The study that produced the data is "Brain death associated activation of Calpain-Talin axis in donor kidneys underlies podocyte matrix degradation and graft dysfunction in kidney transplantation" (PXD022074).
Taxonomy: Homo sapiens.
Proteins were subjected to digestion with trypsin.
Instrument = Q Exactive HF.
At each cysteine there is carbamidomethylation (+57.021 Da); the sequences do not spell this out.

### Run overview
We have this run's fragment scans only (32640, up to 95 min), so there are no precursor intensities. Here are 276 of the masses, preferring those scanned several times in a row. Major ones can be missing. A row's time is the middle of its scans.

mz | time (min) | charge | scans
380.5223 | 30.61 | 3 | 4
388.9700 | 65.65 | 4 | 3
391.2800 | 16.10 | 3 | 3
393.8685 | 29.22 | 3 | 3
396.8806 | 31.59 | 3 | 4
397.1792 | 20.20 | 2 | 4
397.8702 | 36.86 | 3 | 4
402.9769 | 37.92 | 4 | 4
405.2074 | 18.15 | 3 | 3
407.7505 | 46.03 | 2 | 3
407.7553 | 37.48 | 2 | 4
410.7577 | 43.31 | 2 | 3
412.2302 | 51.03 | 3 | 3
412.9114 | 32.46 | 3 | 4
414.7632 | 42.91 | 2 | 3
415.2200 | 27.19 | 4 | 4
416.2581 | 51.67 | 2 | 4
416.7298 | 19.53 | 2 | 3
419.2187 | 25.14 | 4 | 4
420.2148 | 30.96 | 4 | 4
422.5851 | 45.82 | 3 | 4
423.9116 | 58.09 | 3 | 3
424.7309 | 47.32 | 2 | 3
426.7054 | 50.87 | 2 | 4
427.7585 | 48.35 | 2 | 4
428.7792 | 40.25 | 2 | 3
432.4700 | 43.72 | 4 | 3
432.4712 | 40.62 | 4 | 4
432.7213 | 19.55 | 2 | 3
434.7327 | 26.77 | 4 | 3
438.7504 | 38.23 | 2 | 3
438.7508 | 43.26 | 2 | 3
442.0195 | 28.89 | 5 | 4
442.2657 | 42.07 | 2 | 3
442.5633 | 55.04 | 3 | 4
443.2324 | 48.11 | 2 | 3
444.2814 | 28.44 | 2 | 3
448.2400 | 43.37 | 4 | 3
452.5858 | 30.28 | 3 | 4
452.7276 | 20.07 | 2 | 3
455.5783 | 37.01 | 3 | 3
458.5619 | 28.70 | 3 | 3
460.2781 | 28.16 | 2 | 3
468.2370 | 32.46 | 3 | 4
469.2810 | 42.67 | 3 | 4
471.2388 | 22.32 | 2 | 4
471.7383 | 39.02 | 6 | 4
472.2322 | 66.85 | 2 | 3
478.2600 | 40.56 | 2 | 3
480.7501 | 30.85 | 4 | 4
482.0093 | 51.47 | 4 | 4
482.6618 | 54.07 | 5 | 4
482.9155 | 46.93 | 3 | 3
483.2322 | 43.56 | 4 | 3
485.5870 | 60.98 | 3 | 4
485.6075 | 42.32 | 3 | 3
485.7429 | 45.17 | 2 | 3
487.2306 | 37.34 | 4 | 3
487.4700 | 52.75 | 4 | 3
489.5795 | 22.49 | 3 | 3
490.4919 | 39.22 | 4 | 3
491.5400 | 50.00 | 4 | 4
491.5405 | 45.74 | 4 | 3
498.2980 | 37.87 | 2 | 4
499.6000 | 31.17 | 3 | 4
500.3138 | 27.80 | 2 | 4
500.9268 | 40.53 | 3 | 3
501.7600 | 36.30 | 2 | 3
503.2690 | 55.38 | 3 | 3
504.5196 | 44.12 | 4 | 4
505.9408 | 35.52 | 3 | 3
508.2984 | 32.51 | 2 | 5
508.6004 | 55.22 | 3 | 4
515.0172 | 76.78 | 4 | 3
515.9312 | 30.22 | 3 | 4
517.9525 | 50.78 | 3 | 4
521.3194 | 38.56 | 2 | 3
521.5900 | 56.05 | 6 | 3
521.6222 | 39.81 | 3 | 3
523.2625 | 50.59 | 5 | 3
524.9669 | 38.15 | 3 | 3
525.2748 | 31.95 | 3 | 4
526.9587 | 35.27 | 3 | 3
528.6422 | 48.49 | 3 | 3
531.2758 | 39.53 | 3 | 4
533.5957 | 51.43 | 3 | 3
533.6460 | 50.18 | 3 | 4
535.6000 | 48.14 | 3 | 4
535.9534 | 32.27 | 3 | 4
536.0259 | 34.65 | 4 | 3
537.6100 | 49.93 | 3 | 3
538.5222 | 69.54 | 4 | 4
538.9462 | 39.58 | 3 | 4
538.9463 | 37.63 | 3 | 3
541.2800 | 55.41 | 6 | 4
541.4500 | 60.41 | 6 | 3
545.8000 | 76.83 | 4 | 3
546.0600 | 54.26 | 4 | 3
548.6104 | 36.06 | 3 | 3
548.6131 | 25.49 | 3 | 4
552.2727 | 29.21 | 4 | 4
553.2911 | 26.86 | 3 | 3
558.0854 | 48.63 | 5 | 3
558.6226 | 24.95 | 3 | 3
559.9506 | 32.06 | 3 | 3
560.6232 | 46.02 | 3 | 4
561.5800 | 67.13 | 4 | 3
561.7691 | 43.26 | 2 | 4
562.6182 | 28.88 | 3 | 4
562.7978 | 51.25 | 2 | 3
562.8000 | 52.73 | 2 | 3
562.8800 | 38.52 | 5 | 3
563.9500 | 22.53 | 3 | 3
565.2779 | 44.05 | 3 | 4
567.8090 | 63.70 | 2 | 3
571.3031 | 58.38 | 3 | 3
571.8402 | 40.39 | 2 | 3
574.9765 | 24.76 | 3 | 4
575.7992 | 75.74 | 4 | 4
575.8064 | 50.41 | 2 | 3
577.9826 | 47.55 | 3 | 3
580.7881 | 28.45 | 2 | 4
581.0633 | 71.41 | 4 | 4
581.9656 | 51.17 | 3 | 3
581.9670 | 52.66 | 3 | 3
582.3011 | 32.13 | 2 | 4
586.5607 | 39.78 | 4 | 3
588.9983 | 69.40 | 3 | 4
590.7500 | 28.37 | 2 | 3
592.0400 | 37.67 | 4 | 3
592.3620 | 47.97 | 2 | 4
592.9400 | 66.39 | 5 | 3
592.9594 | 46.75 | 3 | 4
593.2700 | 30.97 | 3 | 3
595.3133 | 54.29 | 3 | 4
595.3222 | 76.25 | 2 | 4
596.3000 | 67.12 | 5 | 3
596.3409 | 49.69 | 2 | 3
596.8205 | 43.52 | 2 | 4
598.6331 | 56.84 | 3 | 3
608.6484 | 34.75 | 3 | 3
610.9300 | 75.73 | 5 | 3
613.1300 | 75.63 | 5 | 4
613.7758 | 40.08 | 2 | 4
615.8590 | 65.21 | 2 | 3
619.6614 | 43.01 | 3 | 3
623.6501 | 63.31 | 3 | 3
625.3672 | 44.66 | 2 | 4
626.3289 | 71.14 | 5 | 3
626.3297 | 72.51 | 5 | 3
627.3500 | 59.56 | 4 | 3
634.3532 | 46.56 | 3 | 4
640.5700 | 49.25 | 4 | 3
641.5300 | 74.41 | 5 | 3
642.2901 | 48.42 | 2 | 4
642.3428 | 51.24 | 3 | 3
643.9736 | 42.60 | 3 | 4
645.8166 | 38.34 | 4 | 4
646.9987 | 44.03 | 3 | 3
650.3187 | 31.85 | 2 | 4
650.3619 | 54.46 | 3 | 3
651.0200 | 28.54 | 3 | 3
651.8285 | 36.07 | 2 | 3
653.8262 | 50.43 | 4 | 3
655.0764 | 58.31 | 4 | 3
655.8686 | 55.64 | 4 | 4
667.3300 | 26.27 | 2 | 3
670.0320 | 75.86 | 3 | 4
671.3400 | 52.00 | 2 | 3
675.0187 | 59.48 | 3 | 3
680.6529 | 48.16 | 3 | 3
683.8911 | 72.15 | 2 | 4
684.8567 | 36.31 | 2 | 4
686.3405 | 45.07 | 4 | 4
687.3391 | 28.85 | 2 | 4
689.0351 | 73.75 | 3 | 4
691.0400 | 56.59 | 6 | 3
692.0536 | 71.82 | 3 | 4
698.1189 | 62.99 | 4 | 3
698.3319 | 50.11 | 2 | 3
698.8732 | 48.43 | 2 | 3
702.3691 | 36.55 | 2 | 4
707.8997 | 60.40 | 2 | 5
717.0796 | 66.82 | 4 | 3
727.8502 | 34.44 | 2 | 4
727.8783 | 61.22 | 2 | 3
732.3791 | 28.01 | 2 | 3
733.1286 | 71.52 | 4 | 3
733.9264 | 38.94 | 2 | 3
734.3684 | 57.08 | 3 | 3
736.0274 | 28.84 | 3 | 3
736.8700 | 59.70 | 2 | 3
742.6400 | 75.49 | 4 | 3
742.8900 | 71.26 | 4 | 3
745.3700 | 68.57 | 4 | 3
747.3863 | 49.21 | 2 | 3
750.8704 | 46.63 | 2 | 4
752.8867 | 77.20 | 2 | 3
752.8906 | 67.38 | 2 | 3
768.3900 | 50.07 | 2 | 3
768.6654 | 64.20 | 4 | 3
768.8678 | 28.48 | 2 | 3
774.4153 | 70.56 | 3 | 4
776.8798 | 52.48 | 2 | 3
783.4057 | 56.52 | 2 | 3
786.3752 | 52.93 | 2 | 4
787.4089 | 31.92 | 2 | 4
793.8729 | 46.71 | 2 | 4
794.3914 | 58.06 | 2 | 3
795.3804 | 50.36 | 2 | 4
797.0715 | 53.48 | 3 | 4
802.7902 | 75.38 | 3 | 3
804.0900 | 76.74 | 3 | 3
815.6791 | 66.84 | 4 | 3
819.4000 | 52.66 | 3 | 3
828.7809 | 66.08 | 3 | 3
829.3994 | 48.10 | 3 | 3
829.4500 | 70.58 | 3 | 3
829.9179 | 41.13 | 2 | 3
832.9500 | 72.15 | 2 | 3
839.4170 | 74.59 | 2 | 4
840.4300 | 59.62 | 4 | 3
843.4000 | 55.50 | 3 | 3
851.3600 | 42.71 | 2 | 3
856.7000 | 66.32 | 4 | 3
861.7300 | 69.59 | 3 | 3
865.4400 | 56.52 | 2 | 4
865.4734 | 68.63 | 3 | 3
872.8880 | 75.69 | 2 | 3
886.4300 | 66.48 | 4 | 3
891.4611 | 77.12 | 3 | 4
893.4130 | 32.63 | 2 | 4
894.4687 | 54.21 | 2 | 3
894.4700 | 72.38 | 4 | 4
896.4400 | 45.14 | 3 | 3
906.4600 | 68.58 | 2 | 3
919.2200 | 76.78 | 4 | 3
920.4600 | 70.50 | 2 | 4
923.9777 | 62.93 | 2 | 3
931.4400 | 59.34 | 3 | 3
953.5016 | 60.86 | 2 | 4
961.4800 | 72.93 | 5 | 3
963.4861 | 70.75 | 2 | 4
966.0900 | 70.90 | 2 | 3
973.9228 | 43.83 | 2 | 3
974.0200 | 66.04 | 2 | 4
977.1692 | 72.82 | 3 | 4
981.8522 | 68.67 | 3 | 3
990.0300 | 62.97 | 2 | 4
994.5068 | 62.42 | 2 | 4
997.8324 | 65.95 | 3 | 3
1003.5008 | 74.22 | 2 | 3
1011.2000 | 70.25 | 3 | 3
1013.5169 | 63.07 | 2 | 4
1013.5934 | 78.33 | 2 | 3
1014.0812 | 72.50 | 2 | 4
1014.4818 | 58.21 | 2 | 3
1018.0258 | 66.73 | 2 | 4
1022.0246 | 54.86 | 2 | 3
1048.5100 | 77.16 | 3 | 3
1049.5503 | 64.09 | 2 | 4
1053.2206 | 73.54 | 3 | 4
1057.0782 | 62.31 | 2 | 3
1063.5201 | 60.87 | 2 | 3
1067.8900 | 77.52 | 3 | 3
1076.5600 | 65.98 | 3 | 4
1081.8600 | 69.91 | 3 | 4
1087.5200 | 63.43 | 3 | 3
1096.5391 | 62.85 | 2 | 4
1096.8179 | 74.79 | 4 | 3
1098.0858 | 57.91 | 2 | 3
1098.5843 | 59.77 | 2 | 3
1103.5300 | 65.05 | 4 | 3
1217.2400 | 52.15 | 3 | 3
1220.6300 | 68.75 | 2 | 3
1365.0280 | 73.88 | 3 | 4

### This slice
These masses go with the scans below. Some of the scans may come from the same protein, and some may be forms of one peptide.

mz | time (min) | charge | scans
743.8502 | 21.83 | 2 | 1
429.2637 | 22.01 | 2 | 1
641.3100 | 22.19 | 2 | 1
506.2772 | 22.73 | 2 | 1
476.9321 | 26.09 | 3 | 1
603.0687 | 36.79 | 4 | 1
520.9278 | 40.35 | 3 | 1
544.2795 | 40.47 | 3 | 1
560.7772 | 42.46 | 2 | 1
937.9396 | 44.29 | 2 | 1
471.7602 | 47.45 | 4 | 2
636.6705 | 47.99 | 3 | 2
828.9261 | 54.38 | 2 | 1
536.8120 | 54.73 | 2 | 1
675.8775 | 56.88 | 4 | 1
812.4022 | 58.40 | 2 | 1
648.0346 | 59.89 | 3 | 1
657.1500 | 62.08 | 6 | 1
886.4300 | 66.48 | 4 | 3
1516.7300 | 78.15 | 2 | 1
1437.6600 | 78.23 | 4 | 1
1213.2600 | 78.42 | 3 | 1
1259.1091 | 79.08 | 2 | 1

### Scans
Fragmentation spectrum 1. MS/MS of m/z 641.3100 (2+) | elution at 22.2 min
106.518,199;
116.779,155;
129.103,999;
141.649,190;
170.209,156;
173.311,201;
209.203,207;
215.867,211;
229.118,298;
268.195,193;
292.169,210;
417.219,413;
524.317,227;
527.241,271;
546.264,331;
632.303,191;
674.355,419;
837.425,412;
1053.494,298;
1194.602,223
Best match: LDSEYKEGGQR (almost certain, 99%)
Source protein: Transmembrane protein 19 (TMEM19, Q96HH6)
Peak identities:
y6: 674.355
y4: 417.219
y7: 837.425
y5: 546.264
b2: 229.118
y9: 1053.494
precursor-H2O++: 632.303

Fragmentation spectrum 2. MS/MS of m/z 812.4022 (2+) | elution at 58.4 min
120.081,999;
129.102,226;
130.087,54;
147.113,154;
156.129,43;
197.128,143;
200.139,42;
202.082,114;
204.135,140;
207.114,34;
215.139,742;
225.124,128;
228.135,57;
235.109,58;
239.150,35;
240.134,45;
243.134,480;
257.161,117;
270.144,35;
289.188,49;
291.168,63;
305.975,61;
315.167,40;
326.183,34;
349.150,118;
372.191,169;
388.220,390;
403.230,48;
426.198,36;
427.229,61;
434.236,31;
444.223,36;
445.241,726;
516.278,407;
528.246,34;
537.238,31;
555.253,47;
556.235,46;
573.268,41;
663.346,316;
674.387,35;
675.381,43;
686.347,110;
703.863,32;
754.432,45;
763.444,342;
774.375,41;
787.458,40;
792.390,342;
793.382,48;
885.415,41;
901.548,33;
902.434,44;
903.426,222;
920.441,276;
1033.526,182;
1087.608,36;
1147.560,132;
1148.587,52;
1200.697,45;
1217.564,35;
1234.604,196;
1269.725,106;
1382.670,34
Best match: ELFSNLQEFAGPSGK (almost certain, 99%)
Source protein: Thiol S-methyltransferase TMT1A (TMT1A, Q9H8H3)
Peak identities:
imm. F: 120.081
a2: 215.139
y5: 445.241
b2: 243.134
y6: 516.278
y4: 388.220
y8: 792.390
y7: 663.346
y9: 920.441
y1-H2O: 129.102
y9-NH3: 903.426
y12: 1234.604
y10: 1033.526
b3-H2O: 372.191
y1: 147.113
y2: 204.135
b2-H2O: 225.124
internal-FSN: 349.150
internal-SN: 202.082
b6-H2O: 686.347
y3: 291.168
y5-H2O: 427.229
internal-FS: 235.109
internal-NL: 228.135
y1-NH3: 130.087
y9-H2O: 902.434
internal-NL-CO: 200.139
y8-H2O: 774.375
b5-H2O: 573.268
internal-SNL: 315.167
internal-FS-CO: 207.114

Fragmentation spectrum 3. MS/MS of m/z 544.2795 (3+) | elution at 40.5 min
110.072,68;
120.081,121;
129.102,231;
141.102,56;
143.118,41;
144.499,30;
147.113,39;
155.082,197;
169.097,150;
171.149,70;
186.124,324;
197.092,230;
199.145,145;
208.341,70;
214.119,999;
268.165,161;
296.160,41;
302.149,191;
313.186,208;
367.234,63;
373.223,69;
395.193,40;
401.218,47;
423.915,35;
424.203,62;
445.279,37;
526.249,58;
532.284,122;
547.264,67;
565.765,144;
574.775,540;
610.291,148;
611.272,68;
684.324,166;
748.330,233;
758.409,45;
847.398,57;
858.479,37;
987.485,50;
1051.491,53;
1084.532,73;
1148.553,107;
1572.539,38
Best match: VNVVAPGFVHTDM[Oxidation]TK (almost certain, 99%)
Source protein: 3-oxoacyl-[acyl-carrier-protein] reductase (CBR4, Q8N4T8)
Peak identities:
b2: 214.119
y10++: 574.775
a2: 186.124
y6: 748.330
y1-H2O: 129.102
b2-NH3: 197.092
b3: 313.186
internal-PG: 155.082
internal-PGF: 302.149
internal-VAP: 268.165
internal-AP: 169.097
y11++: 610.291
internal-VV: 199.145
y10-H2O++: 565.765
imm. F: 120.081
y10: 1148.553
internal-VV-CO: 171.149
imm. H: 110.072
y5: 611.272
internal-VVAP: 367.234
y7++: 424.203
y9++: 526.249
y7: 847.398
internal-AP-CO: 141.102
y9: 1051.491
y9-CH4SO: 987.485
internal-PGFV: 401.218
b3-NH3: 296.160
y3: 395.193
y1: 147.113

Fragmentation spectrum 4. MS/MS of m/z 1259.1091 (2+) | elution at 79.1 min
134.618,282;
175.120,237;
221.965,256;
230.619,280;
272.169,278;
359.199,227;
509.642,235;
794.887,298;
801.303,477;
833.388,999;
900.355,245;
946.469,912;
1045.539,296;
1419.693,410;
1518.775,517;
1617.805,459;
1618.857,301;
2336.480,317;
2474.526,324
Best match: [Gln->pyro-Glu]-QLADGSMDVVVCTLVLCSVQSPR (highly likely, 90%)
Source protein: Thiol S-methyltransferase TMT1B (TMT1B, Q6UX53)
Peak identities:
y7: 833.388
y8: 946.469
y13: 1518.775
b8: 801.303
y14: 1617.805
y12: 1419.693
y9: 1045.539
y2: 272.169
b9: 900.355
y1: 175.120
y3: 359.199

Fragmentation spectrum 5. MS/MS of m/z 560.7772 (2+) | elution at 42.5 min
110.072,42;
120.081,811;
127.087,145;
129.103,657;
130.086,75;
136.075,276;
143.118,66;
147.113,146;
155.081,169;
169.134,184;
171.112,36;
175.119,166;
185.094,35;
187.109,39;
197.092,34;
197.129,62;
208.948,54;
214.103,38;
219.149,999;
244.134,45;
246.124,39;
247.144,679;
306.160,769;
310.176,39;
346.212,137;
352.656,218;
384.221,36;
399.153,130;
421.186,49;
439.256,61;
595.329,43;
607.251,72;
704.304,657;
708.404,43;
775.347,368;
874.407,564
Best match: FVVAPGEDMR (almost certain, 99%)
Source protein: Thiol S-methyltransferase TMT1B (TMT1B, Q6UX53)
Peak identities:
a2: 219.149
imm. F: 120.081
y2: 306.160
b2: 247.144
y6: 704.304
y8: 874.407
y7: 775.347
y6++: 352.656
internal-PG: 155.081
y1: 175.119
internal-PG-CO: 127.087
b3: 346.212
internal-PGED: 399.153
y5: 607.251
internal-VA-CO: 143.118
y3: 421.186
internal-VA: 171.112

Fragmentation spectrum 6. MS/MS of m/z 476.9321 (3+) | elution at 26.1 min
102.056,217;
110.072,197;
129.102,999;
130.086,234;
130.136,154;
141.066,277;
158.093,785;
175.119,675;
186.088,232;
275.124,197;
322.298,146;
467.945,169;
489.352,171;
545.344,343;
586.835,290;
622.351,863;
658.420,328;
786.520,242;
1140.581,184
Best match: NAAEEQKLKLER (almost certain, 99%)
Source protein: PRKR-interacting protein 1 (PRKRIP1, Q9H875)
Peak identities:
y10++: 622.351
a2: 158.093
y1: 175.119
y4: 545.344
y5: 658.420
y9++: 586.835
y6: 786.520
b2: 186.088
imm. E: 102.056

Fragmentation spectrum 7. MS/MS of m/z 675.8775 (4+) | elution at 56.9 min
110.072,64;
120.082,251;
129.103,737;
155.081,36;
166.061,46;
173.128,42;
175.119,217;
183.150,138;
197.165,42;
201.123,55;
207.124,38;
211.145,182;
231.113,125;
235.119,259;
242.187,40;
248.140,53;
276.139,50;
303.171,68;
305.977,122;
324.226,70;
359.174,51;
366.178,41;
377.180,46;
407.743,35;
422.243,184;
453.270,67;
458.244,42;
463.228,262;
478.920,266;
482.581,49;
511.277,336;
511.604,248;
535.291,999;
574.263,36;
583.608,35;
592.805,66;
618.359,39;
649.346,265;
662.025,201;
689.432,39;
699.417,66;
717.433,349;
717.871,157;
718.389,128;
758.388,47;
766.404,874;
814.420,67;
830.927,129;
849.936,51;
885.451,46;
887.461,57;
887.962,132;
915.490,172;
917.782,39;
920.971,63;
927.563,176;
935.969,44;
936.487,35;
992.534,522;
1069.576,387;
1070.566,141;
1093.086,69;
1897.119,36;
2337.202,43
Best match: KIQFTVPLLEPHLDPEAAEQIRR (almost certain, 99%)
Source protein: Protein phosphatase 1 regulatory subunit 1A (PPP1R1A, Q13522)
Peak identities:
y9++: 535.291
y13++: 766.404
y17++: 992.534
y9: 1069.576
b6: 717.433
y13+++: 511.277
y12+++: 478.920
y11++: 649.346
internal-PHLD: 463.228
internal-PH: 235.119
imm. F: 120.082
y1: 175.119
y17+++: 662.025
y7++: 422.243
internal-PL: 211.145
b8: 927.563
y12++: 717.871
internal-PL-CO: 183.150
y14++: 830.927
internal-PLL: 324.226
internal-PLLE: 453.270
b6-H2O: 699.417
y10++: 592.805
imm. H: 110.072
y15++: 887.461
internal-TV: 201.123
internal-QFT-H2O: 359.174
internal-QFT: 377.180
internal-TV-CO: 173.128
internal-HLD: 366.178
b2: 242.187
a6: 689.432
b5: 618.359
internal-PH-CO: 207.124
b7++: 407.743

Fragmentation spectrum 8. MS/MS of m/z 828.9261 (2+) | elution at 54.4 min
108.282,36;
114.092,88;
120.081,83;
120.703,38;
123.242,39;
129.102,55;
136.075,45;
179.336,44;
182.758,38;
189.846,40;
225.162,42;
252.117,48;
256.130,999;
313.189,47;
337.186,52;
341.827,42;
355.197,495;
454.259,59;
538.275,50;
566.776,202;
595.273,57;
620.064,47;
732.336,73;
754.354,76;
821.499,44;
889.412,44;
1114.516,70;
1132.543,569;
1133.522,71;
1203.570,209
Best match: [Acetyl]-VNVVAPGFVHTDMTK (less likely, 35%); or something unlisted (more likely than not, 65%)
Source protein: 3-oxoacyl-[acyl-carrier-protein] reductase (CBR4, Q8N4T8), if the peptide is right
Peak identities:
b2: 256.130
y10: 1132.543
b3: 355.197
y11: 1203.570
y10++: 566.776
a1: 114.092
imm. F: 120.081
y6: 732.336
y10-H2O: 1114.516
b4: 454.259
y5: 595.273
y1-H2O: 129.102
b3-H2O: 337.186
internal-PGFVH: 538.275
internal-NVV: 313.189

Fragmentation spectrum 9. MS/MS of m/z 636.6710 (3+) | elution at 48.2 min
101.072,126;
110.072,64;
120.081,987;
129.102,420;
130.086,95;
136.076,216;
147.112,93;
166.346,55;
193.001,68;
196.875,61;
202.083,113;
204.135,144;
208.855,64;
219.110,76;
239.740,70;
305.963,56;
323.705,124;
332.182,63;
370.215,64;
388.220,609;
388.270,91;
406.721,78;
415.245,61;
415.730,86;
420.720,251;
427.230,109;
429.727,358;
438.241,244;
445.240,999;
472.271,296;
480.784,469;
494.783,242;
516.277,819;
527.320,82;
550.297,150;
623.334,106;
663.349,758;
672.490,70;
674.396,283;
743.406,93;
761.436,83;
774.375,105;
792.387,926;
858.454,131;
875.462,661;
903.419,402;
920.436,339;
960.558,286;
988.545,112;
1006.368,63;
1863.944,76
Compared with scan 2, this peptide measures about 284.20 Da heavier. The peaks in common include scan 2's y1, y2, y4, y5, y6, y7, y8 and y9.
Best match: KRELFSNLQEFAGPSGK (almost certain, 99%)
Source protein: Thiol S-methyltransferase TMT1A (TMT1A, Q9H8H3)
Peak identities:
y5: 445.240
imm. F: 120.081
y8: 792.387
y6: 516.277
y7: 663.349
b7: 875.462
y4: 388.220
y1-H2O: 129.102
y9-NH3: 903.419
b7-NH3++: 429.727
y9: 920.436
a8: 960.558
b5: 674.396
b7++: 438.241
b8++: 494.783
b9-NH3++: 550.297
y2: 204.135
b7-NH3: 858.454
imm. Q: 101.072
internal-SN: 202.083
b8: 988.545
y5-H2O: 427.230
b10++: 623.334
y8-H2O: 774.375
y1-NH3: 130.086
y1: 147.112
b6-H2O: 743.406
b6: 761.436
b4: 527.320
internal-FA: 219.110
y4-H2O: 370.215
y7++: 332.182

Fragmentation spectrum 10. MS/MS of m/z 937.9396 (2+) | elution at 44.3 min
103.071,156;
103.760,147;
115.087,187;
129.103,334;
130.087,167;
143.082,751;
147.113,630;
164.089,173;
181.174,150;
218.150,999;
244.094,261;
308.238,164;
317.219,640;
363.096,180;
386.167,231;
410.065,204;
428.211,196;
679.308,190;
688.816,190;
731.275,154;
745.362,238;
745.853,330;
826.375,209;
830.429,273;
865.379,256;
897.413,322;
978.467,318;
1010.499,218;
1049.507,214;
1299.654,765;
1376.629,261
Best match: AAAGDLGGDHLAFSCDVAK (almost certain, 99%)
Source protein: 3-oxoacyl-[acyl-carrier-protein] reductase (CBR4, Q8N4T8)
Peak identities:
y2: 218.150
b2: 143.082
y3: 317.219
y1: 147.113
y1-H2O: 129.103
y8: 897.413
b11: 978.467
y13: 1376.629
internal-AGD: 244.094
b10: 865.379
y14++: 745.362
b5: 386.167
y9: 1010.499
b12: 1049.507
y7: 826.375
y13++: 688.816
y6: 679.308
a2: 115.087
internal-SCD: 363.096
y1-NH3: 130.087

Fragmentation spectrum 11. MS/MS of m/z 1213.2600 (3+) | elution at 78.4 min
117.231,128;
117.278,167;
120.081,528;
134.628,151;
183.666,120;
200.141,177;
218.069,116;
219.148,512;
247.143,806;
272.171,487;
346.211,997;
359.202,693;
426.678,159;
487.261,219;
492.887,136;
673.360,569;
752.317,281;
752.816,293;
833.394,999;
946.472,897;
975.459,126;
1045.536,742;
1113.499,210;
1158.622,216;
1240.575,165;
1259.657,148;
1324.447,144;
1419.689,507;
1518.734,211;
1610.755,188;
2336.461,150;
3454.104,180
Best match: FVVAPGEDMRQ[Deamidated]LADGSMDVVVCTLVLCSVQSPR via the M+1 peak (more likely than not, 65%); or FVVAPGEDMRQLADGSMDVVVCTLVLCSVQSPR via the M+2 peak (less likely, 25%)
Source protein: Thiol S-methyltransferase TMT1B (TMT1B, Q6UX53)
Peak identities (top candidate):
y7: 833.394
b3: 346.211
y8: 946.472
b2: 247.143
y9: 1045.536
y3: 359.202
y6: 673.360
imm. F: 120.081
a2: 219.148
y12: 1419.689
y2: 272.171
y4: 487.261
y10: 1158.622
y29++: 1610.755
y11: 1259.657

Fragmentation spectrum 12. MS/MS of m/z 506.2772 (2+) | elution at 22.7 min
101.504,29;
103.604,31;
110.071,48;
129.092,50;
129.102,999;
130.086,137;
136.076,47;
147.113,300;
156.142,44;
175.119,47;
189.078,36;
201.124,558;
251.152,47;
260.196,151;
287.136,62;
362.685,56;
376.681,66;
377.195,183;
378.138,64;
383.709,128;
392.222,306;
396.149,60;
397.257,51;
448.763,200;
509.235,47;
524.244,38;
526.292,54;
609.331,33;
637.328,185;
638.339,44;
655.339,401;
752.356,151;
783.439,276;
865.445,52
Best match: DLKEEHLK (almost certain, 99%)
Source protein: 3-oxoacyl-[acyl-carrier-protein] reductase (CBR4, Q8N4T8)
Peak identities:
y1-H2O: 129.102
a2: 201.124
y5: 655.339
y6++: 392.222
y1: 147.113
y6: 783.439
y7++: 448.763
y5-H2O: 637.328
b6: 752.356
y2: 260.196
y1-NH3: 130.086
y6-NH3++: 383.709
b6++: 376.681
internal-EEH-H2O: 378.138
internal-EEH: 396.149
y4: 526.292
b7: 865.445
y3: 397.257
imm. H: 110.071
internal-HL: 251.152
internal-EEHL: 509.235
internal-KEEH: 524.244

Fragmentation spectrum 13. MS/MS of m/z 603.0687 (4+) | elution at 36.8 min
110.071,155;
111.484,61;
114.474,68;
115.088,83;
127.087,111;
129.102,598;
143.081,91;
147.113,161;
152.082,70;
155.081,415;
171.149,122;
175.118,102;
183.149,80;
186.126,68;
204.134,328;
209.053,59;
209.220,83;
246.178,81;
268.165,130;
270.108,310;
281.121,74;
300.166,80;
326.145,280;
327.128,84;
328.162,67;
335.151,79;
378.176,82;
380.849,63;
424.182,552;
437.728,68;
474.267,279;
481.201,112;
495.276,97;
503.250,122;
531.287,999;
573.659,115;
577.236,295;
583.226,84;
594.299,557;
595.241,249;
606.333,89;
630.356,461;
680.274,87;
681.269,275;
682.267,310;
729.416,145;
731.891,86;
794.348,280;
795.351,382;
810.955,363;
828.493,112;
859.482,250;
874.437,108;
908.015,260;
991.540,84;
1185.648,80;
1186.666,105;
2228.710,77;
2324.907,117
Best match: GGGPGPGDPPPSETHKLVVVGGGGVGK (highly likely, 90%)
Source protein: Ras-related protein R-Ras (RRAS, P10301)
Peak identities:
y7: 531.287
y1-H2O: 129.102
internal-PGPGD: 424.182
y8: 630.356
y17++: 810.955
y2: 204.134
internal-PGD: 270.108
b8-H2O: 577.236
b5: 326.145
y6: 474.267
y19++: 908.015
y18++: 859.482
b8: 595.241
y1: 147.113
imm. H: 110.071
y10: 828.493
internal-GPGD: 327.128

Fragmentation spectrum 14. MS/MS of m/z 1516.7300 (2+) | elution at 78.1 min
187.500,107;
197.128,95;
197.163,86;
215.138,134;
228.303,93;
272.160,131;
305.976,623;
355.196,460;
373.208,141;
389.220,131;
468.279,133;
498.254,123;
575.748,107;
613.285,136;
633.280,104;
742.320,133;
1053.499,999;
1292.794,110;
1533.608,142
Best match: SALTIQFIQSYFVSDYDPTIEDSYTK via the M+1 peak (about even, 55%); or something unlisted (about even, 45%)
Source protein: Ras-related protein R-Ras (RRAS, P10301), if the peptide is right
Peak identities:
y9: 1053.499
b4-H2O: 355.196
b4: 373.208
y5: 613.285
internal-LT: 215.138
b5-H2O: 468.279
y6: 742.320
b3: 272.160
internal-IQF: 389.220
y4: 498.254
internal-LT-H2O: 197.128

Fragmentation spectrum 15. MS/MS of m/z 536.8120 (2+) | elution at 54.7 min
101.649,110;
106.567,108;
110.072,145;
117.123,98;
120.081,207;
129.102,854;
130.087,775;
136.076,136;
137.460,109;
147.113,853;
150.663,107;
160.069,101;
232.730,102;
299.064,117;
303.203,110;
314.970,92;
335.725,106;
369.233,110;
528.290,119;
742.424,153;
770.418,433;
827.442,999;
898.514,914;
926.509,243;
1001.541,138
Best match: [Gln->pyro-Glu]-QLFRIEGVK (more likely than not, 80%); or something unlisted (less likely, 20%)
Source protein: NFU1 iron-sulfur cluster scaffold homolog, mitochondrial (NFU1, Q9UMS0), if the peptide is right
Peak identities:
b7: 827.442
a8: 898.514
y1-H2O: 129.102
y1: 147.113
y1-NH3: 130.087
b6: 770.418
b8: 926.509
imm. F: 120.081
a6: 742.424
b4: 528.290
y3: 303.203

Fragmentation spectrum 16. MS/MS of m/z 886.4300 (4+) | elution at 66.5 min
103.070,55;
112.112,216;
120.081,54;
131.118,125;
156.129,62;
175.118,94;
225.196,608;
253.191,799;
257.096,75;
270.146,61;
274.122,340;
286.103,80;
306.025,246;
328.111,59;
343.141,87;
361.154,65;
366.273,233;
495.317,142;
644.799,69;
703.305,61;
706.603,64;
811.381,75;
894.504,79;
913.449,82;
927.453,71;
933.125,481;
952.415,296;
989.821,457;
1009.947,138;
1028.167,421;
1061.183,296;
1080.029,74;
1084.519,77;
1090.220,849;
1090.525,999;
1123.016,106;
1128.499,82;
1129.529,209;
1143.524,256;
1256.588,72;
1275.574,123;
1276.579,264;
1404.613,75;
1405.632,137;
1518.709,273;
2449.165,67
Best match: ICSVDGIPARLDILDTAGQEEFGAMREQYMR via the M+1 peak (highly likely, 90%)
Source protein: Ras-related protein R-Ras (RRAS, P10301)
Peak identities:
y24+++: 933.125
y26+++: 989.821
y27+++: 1028.167
b2: 274.122
y16++: 952.415
y28+++: 1061.183
y30+++: 1143.524
y17++: 1009.947
y19++: 1123.016
y1: 175.118
b3-H2O: 343.141
b9: 913.449
y8: 1084.519
b24-NH3++: 1256.588
y10++: 644.799
b3: 361.154
imm. F: 120.081

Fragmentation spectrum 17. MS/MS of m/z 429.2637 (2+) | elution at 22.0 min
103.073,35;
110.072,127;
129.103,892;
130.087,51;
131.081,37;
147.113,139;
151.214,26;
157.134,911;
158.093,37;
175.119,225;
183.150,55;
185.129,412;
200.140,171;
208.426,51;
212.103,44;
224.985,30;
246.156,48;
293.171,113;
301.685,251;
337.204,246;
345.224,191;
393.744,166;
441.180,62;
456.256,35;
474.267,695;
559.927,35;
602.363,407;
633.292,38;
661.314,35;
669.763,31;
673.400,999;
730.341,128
Best match: ALAKEVAR (almost certain, 99%)
Source protein: 3-oxoacyl-[acyl-carrier-protein] reductase (CBR4, Q8N4T8)
Peak identities:
y6: 673.400
a2: 157.134
y4: 474.267
b2: 185.129
y5: 602.363
y5++: 301.685
y6++: 337.204
y1: 175.119
y3: 345.224
internal-AK: 200.140
y7++: 393.744
y5-NH3++: 293.171
y2: 246.156
y1-NH3: 158.093
y4-H2O: 456.256

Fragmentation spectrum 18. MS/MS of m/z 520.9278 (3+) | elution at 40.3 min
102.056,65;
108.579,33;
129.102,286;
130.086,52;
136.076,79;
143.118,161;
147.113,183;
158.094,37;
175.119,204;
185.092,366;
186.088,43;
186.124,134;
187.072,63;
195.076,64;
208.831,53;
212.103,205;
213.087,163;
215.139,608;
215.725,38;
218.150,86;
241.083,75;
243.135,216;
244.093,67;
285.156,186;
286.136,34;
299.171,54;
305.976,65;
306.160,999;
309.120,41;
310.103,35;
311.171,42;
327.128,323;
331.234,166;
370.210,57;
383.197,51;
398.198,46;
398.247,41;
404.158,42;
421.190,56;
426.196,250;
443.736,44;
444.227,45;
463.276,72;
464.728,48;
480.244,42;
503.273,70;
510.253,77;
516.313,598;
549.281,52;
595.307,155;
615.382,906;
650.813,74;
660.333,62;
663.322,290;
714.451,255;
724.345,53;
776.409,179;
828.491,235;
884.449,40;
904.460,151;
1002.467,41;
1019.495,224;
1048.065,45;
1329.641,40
Best match: IEEGLDQINKDMR (almost certain, 99%)
Source protein: Synaptosomal-associated protein 23 (SNAP23, O00161)
Peak identities:
y2: 306.160
a2: 215.139
y5: 663.322
y8: 1019.495
b2: 243.135
y1: 175.119
y6: 776.409
y10++: 595.307
y7: 904.460
y8++: 510.253
y11-H2O++: 650.813
imm. E: 102.056
y3: 421.190
y12++: 724.345
y4: 549.281
y7-NH3++: 444.227
y7-H2O++: 443.736
y3-NH3: 404.158
y8-NH3: 1002.467
y1-NH3: 158.094

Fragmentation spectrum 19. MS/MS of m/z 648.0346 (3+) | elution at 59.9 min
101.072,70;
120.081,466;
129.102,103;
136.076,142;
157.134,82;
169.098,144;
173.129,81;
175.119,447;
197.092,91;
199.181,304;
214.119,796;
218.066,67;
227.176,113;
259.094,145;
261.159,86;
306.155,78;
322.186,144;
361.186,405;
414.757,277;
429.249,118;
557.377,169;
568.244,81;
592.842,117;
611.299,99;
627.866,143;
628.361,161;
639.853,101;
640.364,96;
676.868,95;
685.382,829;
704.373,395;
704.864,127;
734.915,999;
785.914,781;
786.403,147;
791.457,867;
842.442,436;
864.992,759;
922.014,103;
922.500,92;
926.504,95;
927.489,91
Best match: VNFLVNAAGIN[Deamidated]RDGLLVR (highly likely, 95%)
Source protein: 3-oxoacyl-[acyl-carrier-protein] reductase (CBR4, Q8N4T8)
Peak identities:
y14++: 734.915
y15++: 791.457
y13++: 685.382
b2: 214.119
y16++: 864.992
imm. F: 120.081
y1: 175.119
b3: 361.186
internal-LL-CO: 199.181
y7++: 414.757
y5: 557.377
y12++: 628.361
y11++: 592.842
internal-LL: 227.176
y17++: 922.014
y8-NH3: 926.504
y13-NH3++: 676.868
b2-NH3: 197.092
internal-FL: 261.159

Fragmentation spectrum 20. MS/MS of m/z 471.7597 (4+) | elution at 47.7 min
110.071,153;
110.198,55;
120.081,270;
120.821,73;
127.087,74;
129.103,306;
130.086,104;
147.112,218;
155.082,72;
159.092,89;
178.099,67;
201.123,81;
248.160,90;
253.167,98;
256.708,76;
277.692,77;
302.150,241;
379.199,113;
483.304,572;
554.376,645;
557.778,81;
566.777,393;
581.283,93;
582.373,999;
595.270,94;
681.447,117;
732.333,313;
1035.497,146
Best match: IRVNVVAPGFVHTDMTK (almost certain, 99%)
Source protein: 3-oxoacyl-[acyl-carrier-protein] reductase (CBR4, Q8N4T8)
Peak identities:
b5: 582.373
a5: 554.376
b4: 483.304
y10++: 566.777
y6: 732.333
y1-H2O: 129.103
imm. F: 120.081
internal-PGF: 302.150
y1: 147.112
imm. H: 110.071
y9: 1035.497
b6: 681.447
y3: 379.199
y1-NH3: 130.086
b2-NH3: 253.167
y5: 595.270
y2: 248.160
y10-H2O++: 557.778
b2-NH3++: 127.087
internal-PG: 155.082

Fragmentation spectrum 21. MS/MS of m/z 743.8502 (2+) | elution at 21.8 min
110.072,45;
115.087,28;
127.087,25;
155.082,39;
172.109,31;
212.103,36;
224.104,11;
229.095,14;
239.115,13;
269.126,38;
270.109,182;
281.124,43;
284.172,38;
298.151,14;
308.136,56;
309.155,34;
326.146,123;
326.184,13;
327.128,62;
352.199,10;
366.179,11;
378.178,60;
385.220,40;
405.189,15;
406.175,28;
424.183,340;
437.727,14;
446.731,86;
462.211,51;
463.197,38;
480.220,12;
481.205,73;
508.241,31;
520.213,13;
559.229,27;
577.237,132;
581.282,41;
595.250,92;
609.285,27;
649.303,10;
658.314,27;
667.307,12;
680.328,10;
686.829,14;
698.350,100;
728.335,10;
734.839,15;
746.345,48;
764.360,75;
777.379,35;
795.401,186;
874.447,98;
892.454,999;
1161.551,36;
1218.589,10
Relative to scan 13, the neutral mass is about 922.56 Da lighter. Recurring here: that scan's b5 and b8. Moved by the same mass, divided by the ion's charge: that scan's y19++ to 446.731 (y8++ here).
Best match: GGGPGPGDPPPSETHK (almost certain, 99%)
Source protein: Ras-related protein R-Ras (RRAS, P10301)
Peak identities:
y8: 892.454
internal-PGPGD: 424.183
y7: 795.401
internal-PGD: 270.109
b8-H2O: 577.237
b5: 326.146
y6: 698.350
y8-H2O: 874.447
b8: 595.250
y8++: 446.731
internal-GPGD: 327.128
b5-H2O: 308.136
b7-H2O: 462.211
imm. H: 110.072
y11++: 581.282
y3: 385.220
internal-GP: 155.082
y2: 284.172
b4: 269.126
internal-GGP: 212.103
y11: 1161.551
internal-GPGP: 309.155
internal-PPPSE: 508.241
y13++: 658.314
internal-PPPSET: 609.285
internal-GP-CO: 127.087
b6-H2O: 405.189
precursor-H2O++: 734.839
a5: 298.151
y14++: 686.829
y8-H2O++: 437.727
internal-TH: 239.115
b7: 480.220

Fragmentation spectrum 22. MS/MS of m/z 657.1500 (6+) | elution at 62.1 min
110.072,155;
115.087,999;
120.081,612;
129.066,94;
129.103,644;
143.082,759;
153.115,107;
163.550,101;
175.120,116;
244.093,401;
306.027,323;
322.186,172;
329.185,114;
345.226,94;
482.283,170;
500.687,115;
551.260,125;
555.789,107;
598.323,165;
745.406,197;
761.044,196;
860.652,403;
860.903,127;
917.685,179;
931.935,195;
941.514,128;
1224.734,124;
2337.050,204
Best match: AAAGDLGGDHLAFSCDVAKEHDVQNTFEELEKHLGR via the M+1 peak (about even, 50%); or AAAGDLGGDHLAFSCDVAKEHDVQN[Deamidated]TFEELEKHLGR (less likely, 5%); or something unlisted (about even, 45%)
Source protein: 3-oxoacyl-[acyl-carrier-protein] reductase (CBR4, Q8N4T8), if the peptide is right
Peak identities (top candidate):
a2: 115.087
b2: 143.082
imm. F: 120.081
internal-AGD: 244.093
b23: 2337.050
internal-HLA: 322.186
y4: 482.283
imm. H: 110.072
y1: 175.120
y9++: 555.789
y3: 345.226
internal-AG: 129.066

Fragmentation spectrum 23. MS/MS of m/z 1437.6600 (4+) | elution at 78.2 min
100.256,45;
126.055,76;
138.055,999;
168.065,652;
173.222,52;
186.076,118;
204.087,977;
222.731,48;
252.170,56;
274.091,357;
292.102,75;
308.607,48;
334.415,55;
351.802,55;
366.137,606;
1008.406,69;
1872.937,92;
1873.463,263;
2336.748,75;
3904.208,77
Best match: no reliable match

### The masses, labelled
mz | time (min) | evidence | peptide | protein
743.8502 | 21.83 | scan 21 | GGGPGPGDPPPSETHK | RRAS
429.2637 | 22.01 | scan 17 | ALAKEVAR | CBR4
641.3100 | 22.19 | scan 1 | LDSEYKEGGQR | TMEM19
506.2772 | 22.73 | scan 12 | DLKEEHLK | CBR4
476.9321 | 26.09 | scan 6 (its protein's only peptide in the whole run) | NAAEEQKLKLER | PRKRIP1 (rests on one peptide)
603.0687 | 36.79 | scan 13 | GGGPGPGDPPPSETHKLVVVGGGGVGK | RRAS
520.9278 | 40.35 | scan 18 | IEEGLDQINKDMR | SNAP23
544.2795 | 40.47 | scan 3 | VNVVAPGFVHTDM[Oxidation]TK | CBR4
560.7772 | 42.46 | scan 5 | FVVAPGEDMR | TMT1B
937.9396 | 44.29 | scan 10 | AAAGDLGGDHLAFSCDVAK | CBR4
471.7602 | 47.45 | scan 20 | IRVNVVAPGFVHTDMTK | CBR4
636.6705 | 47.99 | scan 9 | KRELFSNLQEFAGPSGK | TMT1A
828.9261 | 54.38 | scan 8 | [Acetyl]-VNVVAPGFVHTDMTK (only a guess) | CBR4, if the peptide is right
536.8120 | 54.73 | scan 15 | [Gln->pyro-Glu]-QLFRIEGVK (uncertain) | NFU1, if the peptide is right
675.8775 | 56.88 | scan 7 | KIQFTVPLLEPHLDPEAAEQIRR | PPP1R1A
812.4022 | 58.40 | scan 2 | ELFSNLQEFAGPSGK | TMT1A
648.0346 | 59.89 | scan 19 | VNFLVNAAGIN[Deamidated]RDGLLVR | CBR4
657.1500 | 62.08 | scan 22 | AAAGDLGGDHLAFSCDVAKEHDVQNTFEELEKHLGR via the M+1 peak (uncertain) | CBR4, if the peptide is right
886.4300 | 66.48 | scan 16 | ICSVDGIPARLDILDTAGQEEFGAMREQYMR via the M+1 peak | RRAS
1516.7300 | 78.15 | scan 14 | SALTIQFIQSYFVSDYDPTIEDSYTK via the M+1 peak (uncertain) | RRAS, if the peptide is right
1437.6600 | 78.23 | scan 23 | not assigned | -
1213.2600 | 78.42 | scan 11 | FVVAPGEDMRQ[Deamidated]LADGSMDVVVCTLVLCSVQSPR via the M+1 peak (uncertain) | TMT1B
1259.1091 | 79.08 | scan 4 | [Gln->pyro-Glu]-QLADGSMDVVVCTLVLCSVQSPR | TMT1B

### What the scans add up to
- Scans 2 and 9: 2 peptides of Thiol S-methyltransferase TMT1A (TMT1A, Q9H8H3). These scans cover residues 55-71 of its 244 residues.
- Scans 3, 10, 12, 17, 19 and 20: 6 peptides of 3-oxoacyl-[acyl-carrier-protein] reductase (CBR4, Q8N4T8). These scans cover residues 41-59, 77-94, 161-168 and 171-195 of its 237 residues. Scans 8 and 22 may belong here too.
- Scans 4, 5 and 11: 3 peptides of Thiol S-methyltransferase TMT1B (TMT1B, Q6UX53). These scans cover residues 122-154 of its 244 residues.
- Scans 13, 16 and 21: 3 peptides of Ras-related protein R-Ras (RRAS, P10301). These scans cover residues 16-42 and 69-99 of its 218 residues. Scan 14 may belong here too.